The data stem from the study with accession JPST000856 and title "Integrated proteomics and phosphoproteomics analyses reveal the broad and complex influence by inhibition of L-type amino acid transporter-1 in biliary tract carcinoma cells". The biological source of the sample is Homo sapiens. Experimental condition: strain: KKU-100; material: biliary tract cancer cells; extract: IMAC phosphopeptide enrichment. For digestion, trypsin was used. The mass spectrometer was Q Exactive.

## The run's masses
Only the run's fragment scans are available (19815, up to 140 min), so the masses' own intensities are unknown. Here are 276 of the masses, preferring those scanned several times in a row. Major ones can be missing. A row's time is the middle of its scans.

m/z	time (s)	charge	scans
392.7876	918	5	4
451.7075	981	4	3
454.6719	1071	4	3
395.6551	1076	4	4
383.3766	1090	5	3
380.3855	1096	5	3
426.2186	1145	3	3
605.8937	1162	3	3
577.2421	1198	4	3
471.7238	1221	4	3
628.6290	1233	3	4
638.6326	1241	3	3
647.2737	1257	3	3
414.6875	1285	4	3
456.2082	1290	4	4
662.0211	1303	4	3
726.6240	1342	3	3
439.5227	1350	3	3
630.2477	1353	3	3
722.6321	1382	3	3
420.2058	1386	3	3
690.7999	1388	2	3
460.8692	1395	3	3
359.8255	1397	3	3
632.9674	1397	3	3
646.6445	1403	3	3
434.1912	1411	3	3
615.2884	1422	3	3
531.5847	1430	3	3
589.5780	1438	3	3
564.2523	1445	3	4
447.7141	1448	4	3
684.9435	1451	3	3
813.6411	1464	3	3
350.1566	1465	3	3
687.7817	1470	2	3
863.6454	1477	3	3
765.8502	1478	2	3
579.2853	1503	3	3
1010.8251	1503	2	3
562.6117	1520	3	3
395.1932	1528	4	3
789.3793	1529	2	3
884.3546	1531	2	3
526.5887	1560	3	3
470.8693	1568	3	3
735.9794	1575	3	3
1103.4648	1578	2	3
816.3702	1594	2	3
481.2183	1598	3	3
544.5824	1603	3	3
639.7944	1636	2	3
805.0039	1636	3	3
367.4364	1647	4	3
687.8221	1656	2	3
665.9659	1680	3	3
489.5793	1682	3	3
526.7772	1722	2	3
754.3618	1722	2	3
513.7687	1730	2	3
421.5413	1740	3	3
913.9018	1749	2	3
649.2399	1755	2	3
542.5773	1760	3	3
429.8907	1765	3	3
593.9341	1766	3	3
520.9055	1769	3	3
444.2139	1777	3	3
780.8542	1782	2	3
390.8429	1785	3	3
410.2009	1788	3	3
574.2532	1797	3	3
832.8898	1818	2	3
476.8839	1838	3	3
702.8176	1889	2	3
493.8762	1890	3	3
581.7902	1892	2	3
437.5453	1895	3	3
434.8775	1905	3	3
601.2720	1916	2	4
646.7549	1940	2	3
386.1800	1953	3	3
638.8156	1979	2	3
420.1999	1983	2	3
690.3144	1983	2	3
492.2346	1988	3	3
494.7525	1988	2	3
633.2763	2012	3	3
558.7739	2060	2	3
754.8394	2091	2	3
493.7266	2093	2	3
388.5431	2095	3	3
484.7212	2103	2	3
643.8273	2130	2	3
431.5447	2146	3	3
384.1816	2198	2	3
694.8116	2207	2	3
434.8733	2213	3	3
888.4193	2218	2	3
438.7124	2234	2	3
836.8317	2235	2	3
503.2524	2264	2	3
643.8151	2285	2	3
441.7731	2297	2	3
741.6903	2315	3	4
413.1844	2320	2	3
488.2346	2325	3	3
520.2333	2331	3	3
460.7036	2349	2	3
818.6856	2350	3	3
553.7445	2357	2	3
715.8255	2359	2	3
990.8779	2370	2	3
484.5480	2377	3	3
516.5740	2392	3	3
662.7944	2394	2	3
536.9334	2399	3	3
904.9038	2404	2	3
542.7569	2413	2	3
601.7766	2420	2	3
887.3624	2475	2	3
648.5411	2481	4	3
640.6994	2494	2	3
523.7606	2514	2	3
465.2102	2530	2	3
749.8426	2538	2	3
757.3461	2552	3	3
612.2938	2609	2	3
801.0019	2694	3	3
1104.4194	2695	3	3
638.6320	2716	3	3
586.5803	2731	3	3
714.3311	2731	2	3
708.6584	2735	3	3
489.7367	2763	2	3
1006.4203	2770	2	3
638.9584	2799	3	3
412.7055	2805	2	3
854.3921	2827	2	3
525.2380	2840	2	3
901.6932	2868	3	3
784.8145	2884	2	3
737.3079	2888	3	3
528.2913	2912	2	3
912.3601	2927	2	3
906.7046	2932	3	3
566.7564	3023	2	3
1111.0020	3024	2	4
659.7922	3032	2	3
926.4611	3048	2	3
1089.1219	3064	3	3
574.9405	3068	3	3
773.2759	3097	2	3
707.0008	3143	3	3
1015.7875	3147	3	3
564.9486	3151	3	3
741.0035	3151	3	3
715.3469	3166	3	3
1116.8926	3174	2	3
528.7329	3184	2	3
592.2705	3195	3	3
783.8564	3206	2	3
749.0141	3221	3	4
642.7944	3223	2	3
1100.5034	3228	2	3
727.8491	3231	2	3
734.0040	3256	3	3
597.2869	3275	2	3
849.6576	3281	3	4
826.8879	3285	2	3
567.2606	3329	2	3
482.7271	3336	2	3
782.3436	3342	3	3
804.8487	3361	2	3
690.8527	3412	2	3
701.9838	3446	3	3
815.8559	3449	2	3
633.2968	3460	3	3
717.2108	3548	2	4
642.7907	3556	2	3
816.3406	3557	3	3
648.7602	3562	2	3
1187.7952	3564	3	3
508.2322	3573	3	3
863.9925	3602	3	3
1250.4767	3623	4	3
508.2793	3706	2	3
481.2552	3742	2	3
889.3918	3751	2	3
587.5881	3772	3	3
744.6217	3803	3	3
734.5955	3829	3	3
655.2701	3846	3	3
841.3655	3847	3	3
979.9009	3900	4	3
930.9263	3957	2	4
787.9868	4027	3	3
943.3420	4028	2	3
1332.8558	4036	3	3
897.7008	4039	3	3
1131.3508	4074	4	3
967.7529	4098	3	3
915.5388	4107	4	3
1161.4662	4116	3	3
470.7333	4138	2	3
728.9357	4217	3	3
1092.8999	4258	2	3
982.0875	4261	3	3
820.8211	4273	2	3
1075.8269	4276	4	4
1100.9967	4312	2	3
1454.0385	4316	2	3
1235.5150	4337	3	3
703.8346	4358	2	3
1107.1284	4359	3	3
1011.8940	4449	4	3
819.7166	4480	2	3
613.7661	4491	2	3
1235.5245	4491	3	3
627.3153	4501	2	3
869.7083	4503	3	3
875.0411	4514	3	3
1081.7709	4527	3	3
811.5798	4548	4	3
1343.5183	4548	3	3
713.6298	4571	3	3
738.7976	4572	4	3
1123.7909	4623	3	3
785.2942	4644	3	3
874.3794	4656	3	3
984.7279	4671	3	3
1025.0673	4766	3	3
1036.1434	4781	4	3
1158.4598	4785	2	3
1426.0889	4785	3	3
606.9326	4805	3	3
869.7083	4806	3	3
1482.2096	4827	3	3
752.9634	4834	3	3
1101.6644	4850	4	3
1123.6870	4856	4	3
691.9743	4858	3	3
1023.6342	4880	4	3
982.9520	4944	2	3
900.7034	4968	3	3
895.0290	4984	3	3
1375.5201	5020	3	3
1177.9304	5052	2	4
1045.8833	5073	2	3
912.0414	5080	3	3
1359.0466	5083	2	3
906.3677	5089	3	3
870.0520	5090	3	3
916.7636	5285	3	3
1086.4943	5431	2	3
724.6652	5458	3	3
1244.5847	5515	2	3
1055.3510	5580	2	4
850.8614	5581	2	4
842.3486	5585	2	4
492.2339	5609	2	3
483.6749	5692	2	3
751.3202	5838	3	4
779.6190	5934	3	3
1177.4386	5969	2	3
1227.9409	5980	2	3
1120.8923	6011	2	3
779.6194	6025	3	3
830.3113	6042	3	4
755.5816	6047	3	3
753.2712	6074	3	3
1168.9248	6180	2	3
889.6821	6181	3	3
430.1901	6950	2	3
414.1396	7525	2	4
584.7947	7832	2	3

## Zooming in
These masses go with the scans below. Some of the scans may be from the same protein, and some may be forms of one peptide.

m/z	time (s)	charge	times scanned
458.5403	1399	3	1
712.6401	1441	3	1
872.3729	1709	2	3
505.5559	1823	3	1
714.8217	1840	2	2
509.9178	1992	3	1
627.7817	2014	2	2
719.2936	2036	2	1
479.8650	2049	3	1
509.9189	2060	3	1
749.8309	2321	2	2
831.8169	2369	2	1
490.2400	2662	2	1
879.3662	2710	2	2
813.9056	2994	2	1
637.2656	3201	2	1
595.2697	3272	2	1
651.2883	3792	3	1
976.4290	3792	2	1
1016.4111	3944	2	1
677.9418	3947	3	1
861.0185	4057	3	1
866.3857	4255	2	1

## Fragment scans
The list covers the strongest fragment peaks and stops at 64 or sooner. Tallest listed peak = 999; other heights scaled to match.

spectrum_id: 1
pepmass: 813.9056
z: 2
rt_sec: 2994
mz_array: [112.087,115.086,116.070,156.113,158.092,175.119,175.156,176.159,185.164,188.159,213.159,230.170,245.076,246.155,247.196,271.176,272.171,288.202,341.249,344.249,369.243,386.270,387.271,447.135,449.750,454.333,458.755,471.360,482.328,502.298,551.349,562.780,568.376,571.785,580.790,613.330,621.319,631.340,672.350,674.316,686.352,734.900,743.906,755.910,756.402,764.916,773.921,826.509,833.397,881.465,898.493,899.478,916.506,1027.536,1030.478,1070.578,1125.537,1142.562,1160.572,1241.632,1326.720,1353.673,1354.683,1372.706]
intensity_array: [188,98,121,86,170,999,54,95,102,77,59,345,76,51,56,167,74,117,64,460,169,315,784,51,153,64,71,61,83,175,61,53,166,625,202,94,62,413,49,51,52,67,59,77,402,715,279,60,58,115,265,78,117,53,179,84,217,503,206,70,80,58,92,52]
Ranked matches:
1. (+229.16)-RLS(+79.97)QSDEDVIR (0.90)
2. (+229.16)-RLSQS(+79.97)DEDVIR (0.05)
Same sequence; the site is what is uncertain.
Interpreted peaks for the leading candidate: 112.087: immonium R-NH3, 158.092: y1-NH3, 175.119: y1, 185.164: int. VI-CO, 213.159: int. VI, 230.170: intact tag, 245.076: int. DE, 271.176: y2-NH3, 288.202: y2, 386.270: b1, 387.271: y3, 447.135: int. SDED, 449.750: b6-H3PO4^2, 471.360: a2, 482.328: b2-NH3, 502.298: y4, 568.376: b3-H3PO4, 571.785: b8-H3PO4^2, 613.330: y5-H2O, 621.319: b9-H3PO4^2, 631.340: y5, 764.916: precursor-H3PO4^2, 833.397: y7, 898.493: b6-H3PO4, 1027.536: b7-H3PO4, 1030.478: y9-H3PO4, 1142.562: b8-H3PO4, 1241.632: b9-H3PO4

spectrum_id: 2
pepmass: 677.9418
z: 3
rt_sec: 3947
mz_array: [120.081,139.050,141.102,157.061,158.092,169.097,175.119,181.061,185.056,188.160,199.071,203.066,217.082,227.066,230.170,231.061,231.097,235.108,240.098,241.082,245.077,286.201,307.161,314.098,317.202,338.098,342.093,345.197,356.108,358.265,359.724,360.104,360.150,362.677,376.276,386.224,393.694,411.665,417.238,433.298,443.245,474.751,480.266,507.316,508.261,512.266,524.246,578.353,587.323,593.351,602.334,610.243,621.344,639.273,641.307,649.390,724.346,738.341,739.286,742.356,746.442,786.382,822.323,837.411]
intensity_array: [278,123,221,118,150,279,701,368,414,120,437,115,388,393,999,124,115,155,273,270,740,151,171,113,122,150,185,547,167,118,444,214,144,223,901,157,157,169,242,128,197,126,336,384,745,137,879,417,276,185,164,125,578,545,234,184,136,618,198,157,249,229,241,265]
Ranked matches:
1. (+229.16)-SS(+79.97)GS(+79.97)ETEQVVDFSDR (0.85)
2. (+229.16)-SS(+79.97)GSET(+79.97)EQVVDFSDR (0.10)
Same sequence; the site is what is uncertain.
Interpreted peaks for the leading candidate: 120.081: immonium F, 158.092: y1-NH3, 175.119: y1, 230.170: intact tag, 317.202: b1, 360.150: y3-NH3, 386.224: b2-H3PO4, 443.245: b3-H3PO4, 524.246: y4, 610.243: b4-H3PO4, 639.273: y5, 738.341: y6, 739.286: b5-H3PO4, 837.411: y7

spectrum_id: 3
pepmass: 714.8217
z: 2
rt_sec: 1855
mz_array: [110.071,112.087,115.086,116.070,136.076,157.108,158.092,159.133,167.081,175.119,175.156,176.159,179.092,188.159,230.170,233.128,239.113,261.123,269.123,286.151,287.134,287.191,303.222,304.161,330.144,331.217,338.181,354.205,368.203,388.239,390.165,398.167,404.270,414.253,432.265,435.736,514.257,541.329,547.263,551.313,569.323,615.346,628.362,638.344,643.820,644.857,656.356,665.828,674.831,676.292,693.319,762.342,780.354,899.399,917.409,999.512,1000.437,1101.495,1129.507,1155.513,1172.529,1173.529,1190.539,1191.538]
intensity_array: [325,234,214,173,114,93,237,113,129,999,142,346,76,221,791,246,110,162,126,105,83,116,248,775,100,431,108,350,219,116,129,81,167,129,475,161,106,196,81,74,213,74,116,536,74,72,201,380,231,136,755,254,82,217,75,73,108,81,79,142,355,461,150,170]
Ranked matches:
1. (+229.16)-TTHS(+79.97)PYEER (0.99)
Interpreted peaks: 110.071: immonium H, 112.087: immonium R-NH3, 136.076: immonium Y, 157.108: y1-H2O, 158.092: y1-NH3, 175.119: y1, 230.170: intact tag, 233.128: int. PY-CO, 239.113: int. TH, 261.123: int. PY, 286.151: y2-H2O, 287.134: y2-NH3, 303.222: a1, 304.161: y2, 331.217: b1, 368.203: b5-H3PO4^2, 390.165: int. PYE, 404.270: a2, 414.253: b2-H2O, 432.265: b2, 514.257: b7-H3PO4^2, 541.329: a3, 551.313: b3-H2O, 569.323: b3, 638.344: b4-H3PO4, 665.828: precursor-H3PO4^2, 676.292: y5-NH3, 693.319: y5, 762.342: y6-H3PO4, 899.399: y7-H3PO4, 1000.437: y8-H3PO4

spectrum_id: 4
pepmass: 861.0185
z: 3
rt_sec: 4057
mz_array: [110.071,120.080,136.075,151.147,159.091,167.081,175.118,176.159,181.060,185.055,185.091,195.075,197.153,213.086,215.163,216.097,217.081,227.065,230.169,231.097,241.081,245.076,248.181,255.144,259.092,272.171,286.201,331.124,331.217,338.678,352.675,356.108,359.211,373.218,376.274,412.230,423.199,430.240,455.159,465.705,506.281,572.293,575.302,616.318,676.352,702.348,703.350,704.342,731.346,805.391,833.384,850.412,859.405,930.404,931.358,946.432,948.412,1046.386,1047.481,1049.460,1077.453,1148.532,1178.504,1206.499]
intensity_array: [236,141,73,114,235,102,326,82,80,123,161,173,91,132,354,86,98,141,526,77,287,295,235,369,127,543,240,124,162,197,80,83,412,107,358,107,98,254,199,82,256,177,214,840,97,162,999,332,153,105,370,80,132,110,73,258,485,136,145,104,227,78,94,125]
Ranked matches:
1. (+229.16)-EFS(+79.97)EEDEEETTSQDWGTPR (0.99)
Interpreted peaks: 120.080: immonium F, 159.091: immonium W, 175.118: y1, 213.086: int. ET-H2O, 216.097: int. SQ, 217.081: int. ED-CO, 227.065: int. ED-H2O, 230.169: intact tag, 231.097: int. ET, 241.081: int. EE-H2O, 245.076: int. ED, 255.144: y2-NH3, 259.092: int. EE, 272.171: y2, 331.124: int. SQD, 331.217: a1, 359.211: b1, 373.218: y3, 412.230: y4-H2O, 430.240: y4, 506.281: b2, 575.302: b3-H3PO4, 616.318: y5, 704.342: b4-H3PO4, 731.346: y6, 833.384: b5-H3PO4, 859.405: y7, 931.358: b5, 946.432: y8, 948.412: b6-H3PO4, 1046.386: b6, 1047.481: y9, 1077.453: b7-H3PO4, 1148.532: y10, 1206.499: b8-H3PO4

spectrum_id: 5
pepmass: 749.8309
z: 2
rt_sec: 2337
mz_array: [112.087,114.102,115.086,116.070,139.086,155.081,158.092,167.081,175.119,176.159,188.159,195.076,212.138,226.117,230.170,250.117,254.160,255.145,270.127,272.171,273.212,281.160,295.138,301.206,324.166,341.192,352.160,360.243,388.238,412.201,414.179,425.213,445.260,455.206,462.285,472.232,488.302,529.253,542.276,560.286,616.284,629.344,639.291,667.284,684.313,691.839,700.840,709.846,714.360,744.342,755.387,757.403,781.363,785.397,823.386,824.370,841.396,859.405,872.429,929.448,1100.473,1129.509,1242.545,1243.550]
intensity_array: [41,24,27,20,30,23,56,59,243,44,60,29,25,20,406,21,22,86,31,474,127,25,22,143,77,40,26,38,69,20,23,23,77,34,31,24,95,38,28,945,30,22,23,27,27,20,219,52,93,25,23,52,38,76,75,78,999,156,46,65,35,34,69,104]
Ranked matches:
1. (+229.16)-ASGDPGASGMS(+79.97)PR (0.99)
Interpreted peaks: 112.087: immonium R-NH3, 155.081: int. PG, 158.092: y1-NH3, 175.119: y1, 226.117: int. PGA, 230.170: intact tag, 254.160: y2-H2O, 255.145: y2-NH3, 272.171: y2, 273.212: a1, 301.206: b1, 341.192: y3-H3PO4, 360.243: a2, 388.238: b2, 445.260: b3, 472.232: y4-H3PO4, 529.253: y5-H3PO4, 542.276: b4-H2O, 560.286: b4, 616.284: y6-H3PO4, 700.840: precursor-H3PO4^2, 714.360: b6, 744.342: y8-H3PO4, 757.403: a7, 785.397: b7, 841.396: y9-H3PO4, 872.429: b8, 929.448: b9, 1100.473: y12-H3PO4, 1129.509: b11-H3PO4

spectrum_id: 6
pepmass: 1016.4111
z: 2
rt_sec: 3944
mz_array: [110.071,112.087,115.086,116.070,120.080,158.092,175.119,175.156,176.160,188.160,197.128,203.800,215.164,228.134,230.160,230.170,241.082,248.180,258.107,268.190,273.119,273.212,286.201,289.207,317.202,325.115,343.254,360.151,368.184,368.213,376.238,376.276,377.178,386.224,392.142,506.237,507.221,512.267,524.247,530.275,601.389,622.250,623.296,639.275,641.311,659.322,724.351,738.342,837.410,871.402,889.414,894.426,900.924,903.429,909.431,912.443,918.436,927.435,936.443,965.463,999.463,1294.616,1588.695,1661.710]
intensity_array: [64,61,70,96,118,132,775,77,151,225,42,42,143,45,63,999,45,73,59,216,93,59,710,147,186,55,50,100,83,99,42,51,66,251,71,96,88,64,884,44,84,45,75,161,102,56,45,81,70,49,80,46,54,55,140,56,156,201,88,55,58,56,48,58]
The same neutral mass as scan 2, in a different charge state and at about the same time. A modification may sit on another residue here, which would move the fragments between the two sites. The peaks in common include scan 2's b1, y1, y4, y5, y6 and y7.
Ranked matches:
1. (+229.16)-SS(+79.97)GSET(+79.97)EQVVDFSDR (0.60)
2. (+229.16)-SSGS(+79.97)ET(+79.97)EQVVDFSDR (0.40)
Same sequence; the site is what is uncertain.
Interpreted peaks for the leading candidate: 112.087: immonium R-NH3, 120.080: immonium F, 158.092: y1-NH3, 175.119: y1, 230.170: intact tag, 273.119: y2-NH3, 289.207: a1, 317.202: b1, 360.151: y3-NH3, 377.178: y3, 386.224: b2-H3PO4, 506.237: y4-H2O, 507.221: y4-NH3, 524.247: y4, 530.275: b4-H3PO4, 622.250: y5-NH3, 639.275: y5, 659.322: b5-H3PO4, 738.342: y6, 837.410: y7, 965.463: y8

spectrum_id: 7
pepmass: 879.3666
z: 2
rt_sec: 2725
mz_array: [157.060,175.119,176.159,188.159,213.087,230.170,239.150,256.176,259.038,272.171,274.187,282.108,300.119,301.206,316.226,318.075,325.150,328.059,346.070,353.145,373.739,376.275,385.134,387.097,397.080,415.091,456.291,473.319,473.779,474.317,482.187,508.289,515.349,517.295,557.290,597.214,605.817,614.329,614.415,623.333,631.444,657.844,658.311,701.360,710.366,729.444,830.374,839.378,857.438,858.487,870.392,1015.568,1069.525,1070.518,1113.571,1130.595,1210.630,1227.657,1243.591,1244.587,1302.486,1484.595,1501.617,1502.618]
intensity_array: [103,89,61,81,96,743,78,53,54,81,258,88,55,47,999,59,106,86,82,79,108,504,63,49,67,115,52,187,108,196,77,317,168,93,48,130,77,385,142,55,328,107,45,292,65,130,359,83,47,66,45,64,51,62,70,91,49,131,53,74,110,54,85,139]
Ranked matches: no reliable match

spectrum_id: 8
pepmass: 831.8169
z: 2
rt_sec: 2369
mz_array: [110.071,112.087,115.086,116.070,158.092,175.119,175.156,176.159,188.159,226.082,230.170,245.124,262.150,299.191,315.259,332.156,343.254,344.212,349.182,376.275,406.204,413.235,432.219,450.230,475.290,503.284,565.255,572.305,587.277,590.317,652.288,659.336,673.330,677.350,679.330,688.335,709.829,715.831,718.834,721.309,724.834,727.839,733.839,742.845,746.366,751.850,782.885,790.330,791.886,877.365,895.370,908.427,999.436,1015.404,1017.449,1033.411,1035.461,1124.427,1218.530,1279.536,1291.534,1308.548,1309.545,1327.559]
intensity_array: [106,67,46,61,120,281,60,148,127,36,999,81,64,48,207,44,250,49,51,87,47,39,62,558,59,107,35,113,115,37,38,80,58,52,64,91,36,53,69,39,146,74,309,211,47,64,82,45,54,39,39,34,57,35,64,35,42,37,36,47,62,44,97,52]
Ranked matches:
1. (+229.16)-LC(+57.02)SSS(+79.97)S(+79.97)SDTSSR (0.55)
2. (+229.16)-LC(+57.02)S(+79.97)SSS(+79.97)SDTSSR (0.25)
3. (+229.16)-LC(+57.02)SS(+79.97)SS(+79.97)SDTSSR (0.10)
Same sequence; the site is what is uncertain.
Interpreted peaks for the leading candidate: 112.087: immonium R-NH3, 158.092: y1-NH3, 175.119: y1, 230.170: intact tag, 245.124: y2-NH3, 262.150: y2, 315.259: a1, 332.156: y3-NH3, 343.254: b1, 349.182: y3, 432.219: y4-H2O, 450.230: y4, 475.290: a2, 503.284: b2, 565.255: y5, 572.305: b3-H2O, 590.317: b3, 652.288: y6, 659.336: b4-H2O, 677.350: b4, 721.309: y7-H3PO4, 746.366: b5-H3PO4

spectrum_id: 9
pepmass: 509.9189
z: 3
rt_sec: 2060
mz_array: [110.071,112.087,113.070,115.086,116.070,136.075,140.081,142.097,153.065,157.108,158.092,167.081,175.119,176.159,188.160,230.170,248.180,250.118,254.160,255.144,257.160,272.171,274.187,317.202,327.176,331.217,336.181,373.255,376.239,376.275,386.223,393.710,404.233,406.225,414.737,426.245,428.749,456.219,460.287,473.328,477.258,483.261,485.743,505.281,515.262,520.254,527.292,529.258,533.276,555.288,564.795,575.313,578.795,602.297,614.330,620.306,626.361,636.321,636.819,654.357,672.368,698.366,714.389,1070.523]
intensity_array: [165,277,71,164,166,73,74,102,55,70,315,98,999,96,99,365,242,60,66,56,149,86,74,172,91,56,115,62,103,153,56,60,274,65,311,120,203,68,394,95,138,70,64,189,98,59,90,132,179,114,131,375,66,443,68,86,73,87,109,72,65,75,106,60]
Ranked matches:
1. (+229.16)-SSES(+79.97)PRDSVVR (0.99)
Interpreted peaks: 112.087: immonium R-NH3, 157.108: y1-H2O, 158.092: y1-NH3, 175.119: y1, 230.170: intact tag, 254.160: int. PR, 257.160: y2-NH3, 274.187: y2, 317.202: b1, 373.255: y3, 376.239: a2, 386.223: b2-H2O, 404.233: b2, 406.225: y7-NH3^2, 414.737: y7^2, 456.219: int. PRDS, 460.287: y4, 477.258: precursor-H3PO4^3, 485.743: b7-H3PO4^2, 505.281: a3, 515.262: b3-H2O, 529.258: b8-H3PO4^2, 533.276: b3, 555.288: int. PRDSV, 575.313: y5, 578.795: b9-H3PO4^2, 602.297: b4-H3PO4, 654.357: int. PRDSVV, 714.389: y6-NH3

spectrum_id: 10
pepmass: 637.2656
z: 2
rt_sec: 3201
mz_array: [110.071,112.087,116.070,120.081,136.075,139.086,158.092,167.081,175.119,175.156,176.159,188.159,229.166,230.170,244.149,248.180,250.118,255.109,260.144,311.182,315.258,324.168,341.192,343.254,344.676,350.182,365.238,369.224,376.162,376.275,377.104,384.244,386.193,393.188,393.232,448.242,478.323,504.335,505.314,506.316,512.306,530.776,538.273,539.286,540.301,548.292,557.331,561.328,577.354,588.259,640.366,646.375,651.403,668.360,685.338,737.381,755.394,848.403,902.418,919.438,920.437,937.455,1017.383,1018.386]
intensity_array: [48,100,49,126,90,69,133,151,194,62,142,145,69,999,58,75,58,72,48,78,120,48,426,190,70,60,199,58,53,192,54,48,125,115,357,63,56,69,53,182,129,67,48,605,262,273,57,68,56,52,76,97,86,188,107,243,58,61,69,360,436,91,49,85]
Ranked matches:
1. (+229.16)-YFQS(+79.97)PS(+79.97)R (0.98)
Interpreted peaks: 112.087: immonium R-NH3, 120.081: immonium F, 136.075: immonium Y, 158.092: y1-NH3, 175.119: y1, 230.170: intact tag, 341.192: y3-H3PO4, 365.238: a1, 393.232: b1, 512.306: a2, 540.301: b2, 640.366: a3, 668.360: b3, 737.381: b4-H3PO4

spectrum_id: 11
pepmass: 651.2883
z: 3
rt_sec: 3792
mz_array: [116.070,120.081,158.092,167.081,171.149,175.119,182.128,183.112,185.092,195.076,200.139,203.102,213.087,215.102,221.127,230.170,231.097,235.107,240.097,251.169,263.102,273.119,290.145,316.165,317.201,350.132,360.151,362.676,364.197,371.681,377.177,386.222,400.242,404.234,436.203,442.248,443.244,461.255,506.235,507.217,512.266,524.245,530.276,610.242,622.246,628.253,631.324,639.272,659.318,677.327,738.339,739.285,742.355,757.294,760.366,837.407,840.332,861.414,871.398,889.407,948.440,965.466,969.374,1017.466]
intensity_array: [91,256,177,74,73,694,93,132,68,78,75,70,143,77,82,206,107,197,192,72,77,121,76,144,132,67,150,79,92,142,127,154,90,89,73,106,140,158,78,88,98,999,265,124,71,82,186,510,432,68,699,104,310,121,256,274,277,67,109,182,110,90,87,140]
Compared with scan 2, this peptide measures about 79.96 Da lighter. Recurring here: scan 2's b1, y1, y4, y5, y6 and y7.
Ranked matches:
1. (+229.16)-SSGS(+79.97)ETEQVVDFSDR (0.70)
2. (+229.16)-SS(+79.97)GSETEQVVDFSDR (0.30)
Same sequence; the site is what is uncertain.
Interpreted peaks for the leading candidate: 120.081: immonium F, 158.092: y1-NH3, 175.119: y1, 203.102: int. ET-CO, 213.087: int. ET-H2O, 215.102: int. VD, 230.170: intact tag, 231.097: int. ET, 235.107: int. FS, 263.102: int. DF, 273.119: y2-NH3, 290.145: y2, 317.201: b1, 350.132: int. DFS, 360.151: y3-NH3, 377.177: y3, 386.222: b2-H2O, 404.234: b2, 443.244: b3-H2O, 461.255: b3, 506.235: y4-H2O, 507.217: y4-NH3, 524.245: y4, 530.276: b4-H3PO4, 610.242: b4-H2O, 622.246: y5-NH3, 628.253: b4, 639.272: y5, 659.318: b5-H3PO4, 738.339: y6, 739.285: b5-H2O, 757.294: b5, 760.366: b6-H3PO4, 837.407: y7, 840.332: b6-H2O, 889.407: b7-H3PO4, 948.440: y8-NH3, 965.466: y8, 969.374: b7-H2O, 1017.466: b8-H3PO4

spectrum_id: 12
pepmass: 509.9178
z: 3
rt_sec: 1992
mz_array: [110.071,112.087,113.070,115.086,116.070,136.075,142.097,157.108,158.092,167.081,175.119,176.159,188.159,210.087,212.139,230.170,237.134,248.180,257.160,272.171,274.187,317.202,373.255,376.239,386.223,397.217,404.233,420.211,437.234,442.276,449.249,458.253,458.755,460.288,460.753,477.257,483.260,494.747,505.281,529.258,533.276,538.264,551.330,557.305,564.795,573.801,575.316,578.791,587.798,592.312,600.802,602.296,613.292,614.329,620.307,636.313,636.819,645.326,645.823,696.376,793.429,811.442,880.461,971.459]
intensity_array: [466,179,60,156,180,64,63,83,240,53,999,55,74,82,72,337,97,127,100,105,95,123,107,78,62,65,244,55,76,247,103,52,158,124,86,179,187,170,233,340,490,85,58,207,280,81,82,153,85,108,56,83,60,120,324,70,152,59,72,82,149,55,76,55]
Same precursor as scan 9. A modification may sit on another residue here, which would move the fragments between the two sites. The peaks in common include scan 9's b1, b2, b3, y1, y2 and y3.
Ranked matches:
1. (+229.16)-SSESPRDS(+79.97)VVR (0.95)
Interpreted peaks: 112.087: immonium R-NH3, 157.108: y1-H2O, 158.092: y1-NH3, 175.119: y1, 230.170: intact tag, 257.160: y2-NH3, 274.187: y2, 317.202: b1, 373.255: y3, 376.239: a2, 386.223: b2-H2O, 404.233: b2, 437.234: b6^2, 442.276: y4-H3PO4, 449.249: y8-H3PO4^2, 477.257: precursor-H3PO4^3, 494.747: b7^2, 505.281: a3, 529.258: b8-H3PO4^2, 533.276: b3, 557.305: y5-H3PO4, 578.791: b9-H3PO4^2, 592.312: a4, 602.296: b4-H2O, 620.307: b4, 971.459: b7-NH3

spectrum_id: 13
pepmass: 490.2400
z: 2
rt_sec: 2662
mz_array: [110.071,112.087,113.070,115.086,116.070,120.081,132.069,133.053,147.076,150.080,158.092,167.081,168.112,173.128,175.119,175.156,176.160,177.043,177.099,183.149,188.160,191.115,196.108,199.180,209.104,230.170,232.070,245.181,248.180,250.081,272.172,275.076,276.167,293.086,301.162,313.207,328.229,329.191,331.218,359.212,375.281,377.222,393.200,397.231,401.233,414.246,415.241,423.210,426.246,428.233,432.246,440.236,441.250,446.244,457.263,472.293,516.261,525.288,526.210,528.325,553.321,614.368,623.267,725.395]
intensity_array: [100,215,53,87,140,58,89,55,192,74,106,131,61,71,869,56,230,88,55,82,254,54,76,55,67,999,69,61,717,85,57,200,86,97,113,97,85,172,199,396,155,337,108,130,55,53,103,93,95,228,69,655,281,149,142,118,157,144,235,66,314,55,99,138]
Ranked matches: unidentified

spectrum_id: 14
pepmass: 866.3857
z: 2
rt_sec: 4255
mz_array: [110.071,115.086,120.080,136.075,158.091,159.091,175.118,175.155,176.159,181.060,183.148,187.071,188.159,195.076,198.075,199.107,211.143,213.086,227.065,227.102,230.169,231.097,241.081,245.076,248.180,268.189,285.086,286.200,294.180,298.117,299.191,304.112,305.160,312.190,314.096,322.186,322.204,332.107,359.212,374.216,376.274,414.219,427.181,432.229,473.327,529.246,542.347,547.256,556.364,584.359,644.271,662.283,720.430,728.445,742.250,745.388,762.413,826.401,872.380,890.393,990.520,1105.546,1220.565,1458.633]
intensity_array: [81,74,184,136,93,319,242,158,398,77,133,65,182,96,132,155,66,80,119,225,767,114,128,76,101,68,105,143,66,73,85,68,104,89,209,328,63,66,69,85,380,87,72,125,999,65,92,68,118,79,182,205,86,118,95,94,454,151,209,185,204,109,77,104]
Ranked matches:
1. (+229.16)-S(+79.97)DDDVEPITEFR (0.99)
Interpreted peaks: 120.080: immonium F, 158.091: y1-NH3, 175.118: y1, 230.169: intact tag, 294.180: int. PIT-H2O, 305.160: y2-NH3, 312.190: int. PIT, 322.186: y2, 414.219: b2-H3PO4, 529.246: b3-H3PO4, 644.271: b4-H3PO4, 742.250: b4, 745.388: y6-NH3, 762.413: y6, 872.380: b6-H3PO4, 990.520: y8, 1105.546: y9, 1220.565: y10

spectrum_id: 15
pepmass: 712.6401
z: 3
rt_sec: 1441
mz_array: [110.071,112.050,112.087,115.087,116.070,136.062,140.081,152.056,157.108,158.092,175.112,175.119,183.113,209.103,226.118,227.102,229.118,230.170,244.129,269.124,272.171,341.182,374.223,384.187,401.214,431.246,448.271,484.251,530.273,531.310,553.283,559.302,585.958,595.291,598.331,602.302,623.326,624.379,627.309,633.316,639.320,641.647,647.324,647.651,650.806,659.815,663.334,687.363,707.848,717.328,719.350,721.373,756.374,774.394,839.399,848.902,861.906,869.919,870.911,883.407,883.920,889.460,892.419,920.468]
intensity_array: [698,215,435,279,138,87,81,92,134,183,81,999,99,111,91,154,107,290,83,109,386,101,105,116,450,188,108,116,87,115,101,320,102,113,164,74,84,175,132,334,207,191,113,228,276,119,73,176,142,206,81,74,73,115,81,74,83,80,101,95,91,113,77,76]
Ranked matches:
1. (+229.16)-GSGQQSERGS(+79.97)DRT(+79.97)PER (0.98)
Interpreted peaks: 112.087: immonium R-NH3, 157.108: y1-H2O, 158.092: y1-NH3, 175.119: y1, 230.170: intact tag, 374.223: b2, 384.187: y3-NH3, 401.214: y3, 431.246: b3, 484.251: y4-H3PO4, 530.273: b8^2, 531.310: a4, 559.302: b4, 650.806: b11-H3PO4^2, 687.363: b5, 774.394: b6

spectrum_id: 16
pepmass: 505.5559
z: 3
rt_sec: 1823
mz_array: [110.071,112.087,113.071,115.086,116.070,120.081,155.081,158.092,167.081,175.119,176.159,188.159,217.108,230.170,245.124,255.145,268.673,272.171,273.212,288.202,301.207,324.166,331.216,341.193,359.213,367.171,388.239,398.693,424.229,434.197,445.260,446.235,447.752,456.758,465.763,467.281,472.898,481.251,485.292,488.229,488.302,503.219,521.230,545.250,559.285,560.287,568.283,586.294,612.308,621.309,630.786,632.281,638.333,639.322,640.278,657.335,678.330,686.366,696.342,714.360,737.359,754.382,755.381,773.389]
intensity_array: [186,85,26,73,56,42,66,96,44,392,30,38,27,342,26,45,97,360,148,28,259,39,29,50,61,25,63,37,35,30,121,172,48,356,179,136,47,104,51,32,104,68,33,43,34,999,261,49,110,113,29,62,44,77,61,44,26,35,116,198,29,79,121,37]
Against scan 5, this peptide measures about 16.00 Da heavier. Recurring here: scan 5's b1, b2, b3, b4, b6, y1 and y2.
Ranked matches:
1. (+229.16)-ASGDPGASGM(+15.99)S(+79.97)PR (0.99)
Interpreted peaks: 112.087: immonium R-NH3, 155.081: int. PG, 158.092: y1-NH3, 175.119: y1, 230.170: intact tag, 255.145: y2-NH3, 272.171: y2, 273.212: a1, 301.207: b1, 341.193: y3-H3PO4, 388.239: b2, 445.260: b3, 472.898: precursor-H3PO4^3, 488.229: y4-H3PO4, 545.250: y5-H3PO4, 560.287: b4, 632.281: y6-H3PO4, 657.335: b5, 686.366: a6, 714.360: b6

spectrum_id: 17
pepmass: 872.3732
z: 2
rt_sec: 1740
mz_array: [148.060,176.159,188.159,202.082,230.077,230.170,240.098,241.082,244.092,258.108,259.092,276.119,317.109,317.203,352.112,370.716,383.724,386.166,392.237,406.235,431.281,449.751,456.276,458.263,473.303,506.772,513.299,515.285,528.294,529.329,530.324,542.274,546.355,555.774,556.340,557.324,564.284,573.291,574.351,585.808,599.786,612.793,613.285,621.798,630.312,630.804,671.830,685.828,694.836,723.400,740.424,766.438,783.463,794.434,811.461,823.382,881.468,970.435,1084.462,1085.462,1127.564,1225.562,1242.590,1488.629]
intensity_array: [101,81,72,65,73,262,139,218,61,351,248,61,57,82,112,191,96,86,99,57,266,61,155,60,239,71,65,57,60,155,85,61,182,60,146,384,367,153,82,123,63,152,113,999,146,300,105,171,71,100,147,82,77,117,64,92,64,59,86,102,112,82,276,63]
Ranked matches:
1. (+229.16)-SRTPS(+79.97)ASNDDQQE (0.98)
Interpreted peaks: 148.060: y1, 202.082: int. SN, 230.077: int. ND, 230.170: intact tag, 244.092: int. DQ, 258.108: y2-H2O, 259.092: y2-NH3, 276.119: y2, 317.109: int. SND, 317.203: b1, 386.166: y3-H2O, 406.235: b6-H3PO4^2, 449.751: b7-H3PO4^2, 456.276: b2-NH3, 473.303: b2, 506.772: b8-H3PO4^2, 546.355: a3, 556.340: b3-H2O, 557.324: b3-NH3, 564.284: b9-H3PO4^2, 574.351: b3, 621.798: b10-H3PO4^2, 685.828: b11-H3PO4^2, 740.424: b5-H3PO4, 811.461: b6-H3PO4, 823.382: precursor-H3PO4^2, 1127.564: b9-H3PO4, 1242.590: b10-H3PO4

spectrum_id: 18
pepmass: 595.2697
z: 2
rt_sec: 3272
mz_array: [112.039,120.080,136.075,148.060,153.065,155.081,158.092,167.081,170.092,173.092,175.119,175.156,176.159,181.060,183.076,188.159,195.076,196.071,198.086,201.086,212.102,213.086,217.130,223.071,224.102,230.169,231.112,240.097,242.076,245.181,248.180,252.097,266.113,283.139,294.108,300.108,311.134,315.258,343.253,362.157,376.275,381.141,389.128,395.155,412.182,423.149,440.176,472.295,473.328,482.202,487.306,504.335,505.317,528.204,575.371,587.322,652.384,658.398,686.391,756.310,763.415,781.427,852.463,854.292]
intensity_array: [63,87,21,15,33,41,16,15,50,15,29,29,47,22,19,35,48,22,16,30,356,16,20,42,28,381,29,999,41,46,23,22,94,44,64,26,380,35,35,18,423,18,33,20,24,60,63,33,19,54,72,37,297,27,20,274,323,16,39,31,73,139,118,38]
Ranked matches:
1. (+42.01)-S(+79.97)QAEFEK(+229.16) (0.99)
Interpreted peaks: 120.080: immonium F, 173.092: int. AE-CO, 183.076: int. AE-H2O, 201.086: int. AE, 230.169: intact tag, 240.097: b2-H3PO4, 311.134: b3-H3PO4, 376.275: y1, 440.176: b4-H3PO4, 487.306: y2-H2O, 505.317: y2, 652.384: y3, 763.415: y4-H2O, 781.427: y4, 852.463: y5

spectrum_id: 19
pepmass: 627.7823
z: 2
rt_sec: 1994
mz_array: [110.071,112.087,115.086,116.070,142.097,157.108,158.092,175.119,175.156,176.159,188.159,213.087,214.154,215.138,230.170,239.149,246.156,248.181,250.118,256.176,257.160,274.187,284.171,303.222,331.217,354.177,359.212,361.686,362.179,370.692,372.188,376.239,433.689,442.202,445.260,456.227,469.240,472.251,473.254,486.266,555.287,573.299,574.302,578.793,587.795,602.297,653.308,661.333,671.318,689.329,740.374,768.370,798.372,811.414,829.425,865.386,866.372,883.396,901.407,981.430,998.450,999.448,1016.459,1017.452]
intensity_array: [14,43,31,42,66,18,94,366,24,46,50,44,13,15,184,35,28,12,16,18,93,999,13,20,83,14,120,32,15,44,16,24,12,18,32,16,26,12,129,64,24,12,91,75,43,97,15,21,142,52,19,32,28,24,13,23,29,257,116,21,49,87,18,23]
Ranked matches:
1. (+229.16)-ENES(+79.97)PDVR (0.99)
Interpreted peaks: 112.087: immonium R-NH3, 157.108: y1-H2O, 158.092: y1-NH3, 175.119: y1, 213.087: int. PD, 230.170: intact tag, 256.176: y2-H2O, 257.160: y2-NH3, 274.187: y2, 331.217: a1, 359.212: b1, 372.188: y3-NH3, 445.260: a2, 456.227: b2-NH3, 469.240: y4-NH3, 473.254: b2, 486.266: y4, 555.287: y5-H3PO4, 574.302: a3, 578.793: precursor-H3PO4^2, 602.297: b3, 671.318: b4-H3PO4, 768.370: b5-H3PO4, 798.372: y7-H3PO4, 883.396: b6-H3PO4

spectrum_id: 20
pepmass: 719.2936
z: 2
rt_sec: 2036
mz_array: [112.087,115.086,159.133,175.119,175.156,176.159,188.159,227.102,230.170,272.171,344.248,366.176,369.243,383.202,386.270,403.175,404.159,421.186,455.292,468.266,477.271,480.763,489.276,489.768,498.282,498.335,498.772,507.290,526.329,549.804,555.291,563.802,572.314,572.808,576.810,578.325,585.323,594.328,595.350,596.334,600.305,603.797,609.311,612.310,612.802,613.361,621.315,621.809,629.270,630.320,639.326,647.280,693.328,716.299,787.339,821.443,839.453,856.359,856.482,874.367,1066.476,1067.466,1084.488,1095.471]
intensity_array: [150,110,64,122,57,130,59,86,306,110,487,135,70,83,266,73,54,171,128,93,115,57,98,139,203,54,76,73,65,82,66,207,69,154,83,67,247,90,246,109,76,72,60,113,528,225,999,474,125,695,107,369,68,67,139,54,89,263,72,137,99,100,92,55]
Ranked matches:
1. (+229.16)-RS(+79.97)AS(+79.97)PERMD (0.99)
Interpreted peaks: 112.087: immonium R-NH3, 230.170: intact tag, 386.270: b1, 403.175: y3-H2O, 404.159: y3-NH3, 421.186: y3, 455.292: b2-H3PO4, 526.329: b3-H3PO4, 603.797: b8-H3PO4^2, 629.270: y5-H2O, 647.280: y5, 693.328: b4-H3PO4, 716.299: y6-H3PO4, 787.339: y7-H3PO4

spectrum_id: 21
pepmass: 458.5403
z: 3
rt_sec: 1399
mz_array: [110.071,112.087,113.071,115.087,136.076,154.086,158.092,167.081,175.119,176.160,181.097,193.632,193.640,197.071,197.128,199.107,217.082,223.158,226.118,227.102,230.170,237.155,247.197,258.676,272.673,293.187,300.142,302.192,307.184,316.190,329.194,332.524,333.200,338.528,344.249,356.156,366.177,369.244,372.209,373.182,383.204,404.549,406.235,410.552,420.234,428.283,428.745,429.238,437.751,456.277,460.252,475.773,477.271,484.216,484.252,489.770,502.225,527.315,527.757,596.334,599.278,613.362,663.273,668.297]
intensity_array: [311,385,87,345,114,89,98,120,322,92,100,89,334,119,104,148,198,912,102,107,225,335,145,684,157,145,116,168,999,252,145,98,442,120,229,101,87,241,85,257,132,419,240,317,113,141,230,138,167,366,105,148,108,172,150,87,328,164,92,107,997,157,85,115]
Ranked matches:
1. (+229.16)-RSAS(+79.97)PERM(+15.99)D (0.99)
Interpreted peaks: 112.087: immonium R-NH3, 193.640: b1^2, 217.082: y2-CH4SO, 230.170: intact tag, 237.155: b2^2, 272.673: b3^2, 307.184: b4-H3PO4^2, 373.182: y3-CH4SO, 420.234: b6-H3PO4^2, 456.277: b2-NH3, 502.225: y4-CH4SO, 527.315: b3-NH3, 599.278: y5-CH4SO, 613.362: b4-H3PO4, 663.273: y5

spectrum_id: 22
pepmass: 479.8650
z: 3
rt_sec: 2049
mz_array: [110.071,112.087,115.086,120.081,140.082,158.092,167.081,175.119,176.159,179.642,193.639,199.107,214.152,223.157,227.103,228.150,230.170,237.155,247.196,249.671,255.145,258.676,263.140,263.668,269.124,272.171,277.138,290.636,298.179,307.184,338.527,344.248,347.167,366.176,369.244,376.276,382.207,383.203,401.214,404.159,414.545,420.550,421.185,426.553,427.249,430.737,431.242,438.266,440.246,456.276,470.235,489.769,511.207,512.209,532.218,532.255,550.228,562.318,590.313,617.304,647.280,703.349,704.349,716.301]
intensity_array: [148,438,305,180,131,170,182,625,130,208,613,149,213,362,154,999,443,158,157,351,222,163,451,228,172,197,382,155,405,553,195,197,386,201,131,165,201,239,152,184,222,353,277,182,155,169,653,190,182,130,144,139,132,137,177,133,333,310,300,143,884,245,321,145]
Ranked matches:
1. (+229.16)-RS(+79.97)AS(+79.97)PERMD (0.99)
Interpreted peaks: 112.087: immonium R-NH3, 193.639: b1^2, 228.150: b2-H3PO4^2, 230.170: intact tag, 263.668: b3-H3PO4^2, 277.138: b2^2, 347.167: b4-H3PO4^2, 383.203: int. PER, 404.159: y3-NH3, 421.185: y3, 532.218: y4-H2O, 550.228: y4, 647.280: y5, 716.301: y6-H3PO4

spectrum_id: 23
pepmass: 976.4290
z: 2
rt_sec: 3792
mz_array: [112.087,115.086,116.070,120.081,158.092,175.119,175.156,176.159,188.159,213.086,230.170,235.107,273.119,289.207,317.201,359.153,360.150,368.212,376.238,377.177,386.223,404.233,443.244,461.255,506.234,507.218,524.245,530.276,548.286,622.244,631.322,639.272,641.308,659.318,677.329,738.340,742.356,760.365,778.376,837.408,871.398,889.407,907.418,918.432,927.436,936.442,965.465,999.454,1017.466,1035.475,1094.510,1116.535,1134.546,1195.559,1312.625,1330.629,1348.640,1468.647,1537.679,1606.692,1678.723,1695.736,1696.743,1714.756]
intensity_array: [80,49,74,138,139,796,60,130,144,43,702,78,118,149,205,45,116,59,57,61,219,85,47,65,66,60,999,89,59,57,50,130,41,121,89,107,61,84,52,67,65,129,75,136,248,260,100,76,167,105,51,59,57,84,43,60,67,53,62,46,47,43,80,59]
Compared with scan 2, this peptide measures about 79.96 Da lighter. Shared peaks include that scan's b1, y1, y4, y5, y6 and y7.
Ranked matches:
1. (+229.16)-SSGSET(+79.97)EQVVDFSDR (0.95)
2. (+229.16)-SSGS(+79.97)ETEQVVDFSDR (0.05)
Same sequence; the site is what is uncertain.
Interpreted peaks for the leading candidate: 112.087: immonium R-NH3, 120.081: immonium F, 158.092: y1-NH3, 175.119: y1, 230.170: intact tag, 235.107: int. FS, 273.119: y2-NH3, 289.207: a1, 317.201: b1, 360.150: y3-NH3, 376.238: a2, 377.177: y3, 386.223: b2-H2O, 404.233: b2, 443.244: b3-H2O, 461.255: b3, 506.234: y4-H2O, 507.218: y4-NH3, 524.245: y4, 530.276: b4-H2O, 548.286: b4, 622.244: y5-NH3, 639.272: y5, 659.318: b5-H2O, 677.329: b5, 738.340: y6, 760.365: b6-H3PO4, 837.408: y7, 889.407: b7-H3PO4, 927.436: precursor-H3PO4^2, 965.465: y8, 1017.466: b8-H3PO4, 1094.510: y9, 1116.535: b9-H3PO4, 1330.629: b11-H3PO4, 1537.679: y14-H3PO4

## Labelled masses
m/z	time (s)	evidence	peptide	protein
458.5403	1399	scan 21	(+229.16)-RSAS(+79.97)PERM(+15.99)D	SRSF7
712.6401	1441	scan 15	(+229.16)-GSGQQSERGS(+79.97)DRT(+79.97)PER	RBM15B
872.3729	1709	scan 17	(+229.16)-SRTPS(+79.97)ASNDDQQE	SGTA
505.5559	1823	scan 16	(+229.16)-ASGDPGASGM(+15.99)S(+79.97)PR	RBM15B
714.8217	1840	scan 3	(+229.16)-TTHS(+79.97)PYEER	RBM15B
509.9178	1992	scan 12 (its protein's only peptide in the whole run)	(+229.16)-SSESPRDS(+79.97)VVR	HYCC2 (rests on one peptide)
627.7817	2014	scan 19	(+229.16)-ENES(+79.97)PDVR	THOC1
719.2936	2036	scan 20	(+229.16)-RS(+79.97)AS(+79.97)PERMD	SRSF7
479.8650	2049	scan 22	(+229.16)-RS(+79.97)AS(+79.97)PERMD	SRSF7
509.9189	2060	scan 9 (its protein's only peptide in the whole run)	(+229.16)-SSES(+79.97)PRDSVVR	HYCC2 (rests on one peptide)
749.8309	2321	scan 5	(+229.16)-ASGDPGASGMS(+79.97)PR	RBM15B
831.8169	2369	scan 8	(+229.16)-LC(+57.02)SSS(+79.97)S(+79.97)SDTSSR (site uncertain)	ZC3HC1
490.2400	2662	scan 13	unknown	-
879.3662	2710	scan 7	unknown	-
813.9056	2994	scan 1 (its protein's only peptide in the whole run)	(+229.16)-RLS(+79.97)QSDEDVIR (site uncertain)	WDR26 (rests on one peptide)
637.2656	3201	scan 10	(+229.16)-YFQS(+79.97)PS(+79.97)R	SRSF7
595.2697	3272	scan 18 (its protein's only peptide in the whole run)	(+42.01)-S(+79.97)QAEFEK(+229.16)	DBI (rests on one peptide)
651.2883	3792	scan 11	(+229.16)-SSGS(+79.97)ETEQVVDFSDR (site uncertain)	KAT7
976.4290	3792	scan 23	(+229.16)-SSGSET(+79.97)EQVVDFSDR (site uncertain)	KAT7
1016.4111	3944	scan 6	(+229.16)-SS(+79.97)GSET(+79.97)EQVVDFSDR (site uncertain)	KAT7
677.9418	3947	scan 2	(+229.16)-SS(+79.97)GS(+79.97)ETEQVVDFSDR (site uncertain)	KAT7
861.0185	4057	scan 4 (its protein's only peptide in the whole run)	(+229.16)-EFS(+79.97)EEDEEETTSQDWGTPR	RTN2 (rests on one peptide)
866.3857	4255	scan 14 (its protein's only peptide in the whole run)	(+229.16)-S(+79.97)DDDVEPITEFR	CLNS1A (rests on one peptide)

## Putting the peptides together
- Scans 3, 5, 15 and 16: 3 peptides of Putative RNA-binding protein 15B (RBM15B, Q8NDT2). These scans cover residues 99-111, 606-614 and 619-634 of its 890 residues.
- Scans 10, 20, 21 and 22: 2 peptides of Serine/arginine-rich splicing factor 7 (SRSF7, Q16629). These scans cover residues 189-195 and 230-238 of its 238 residues.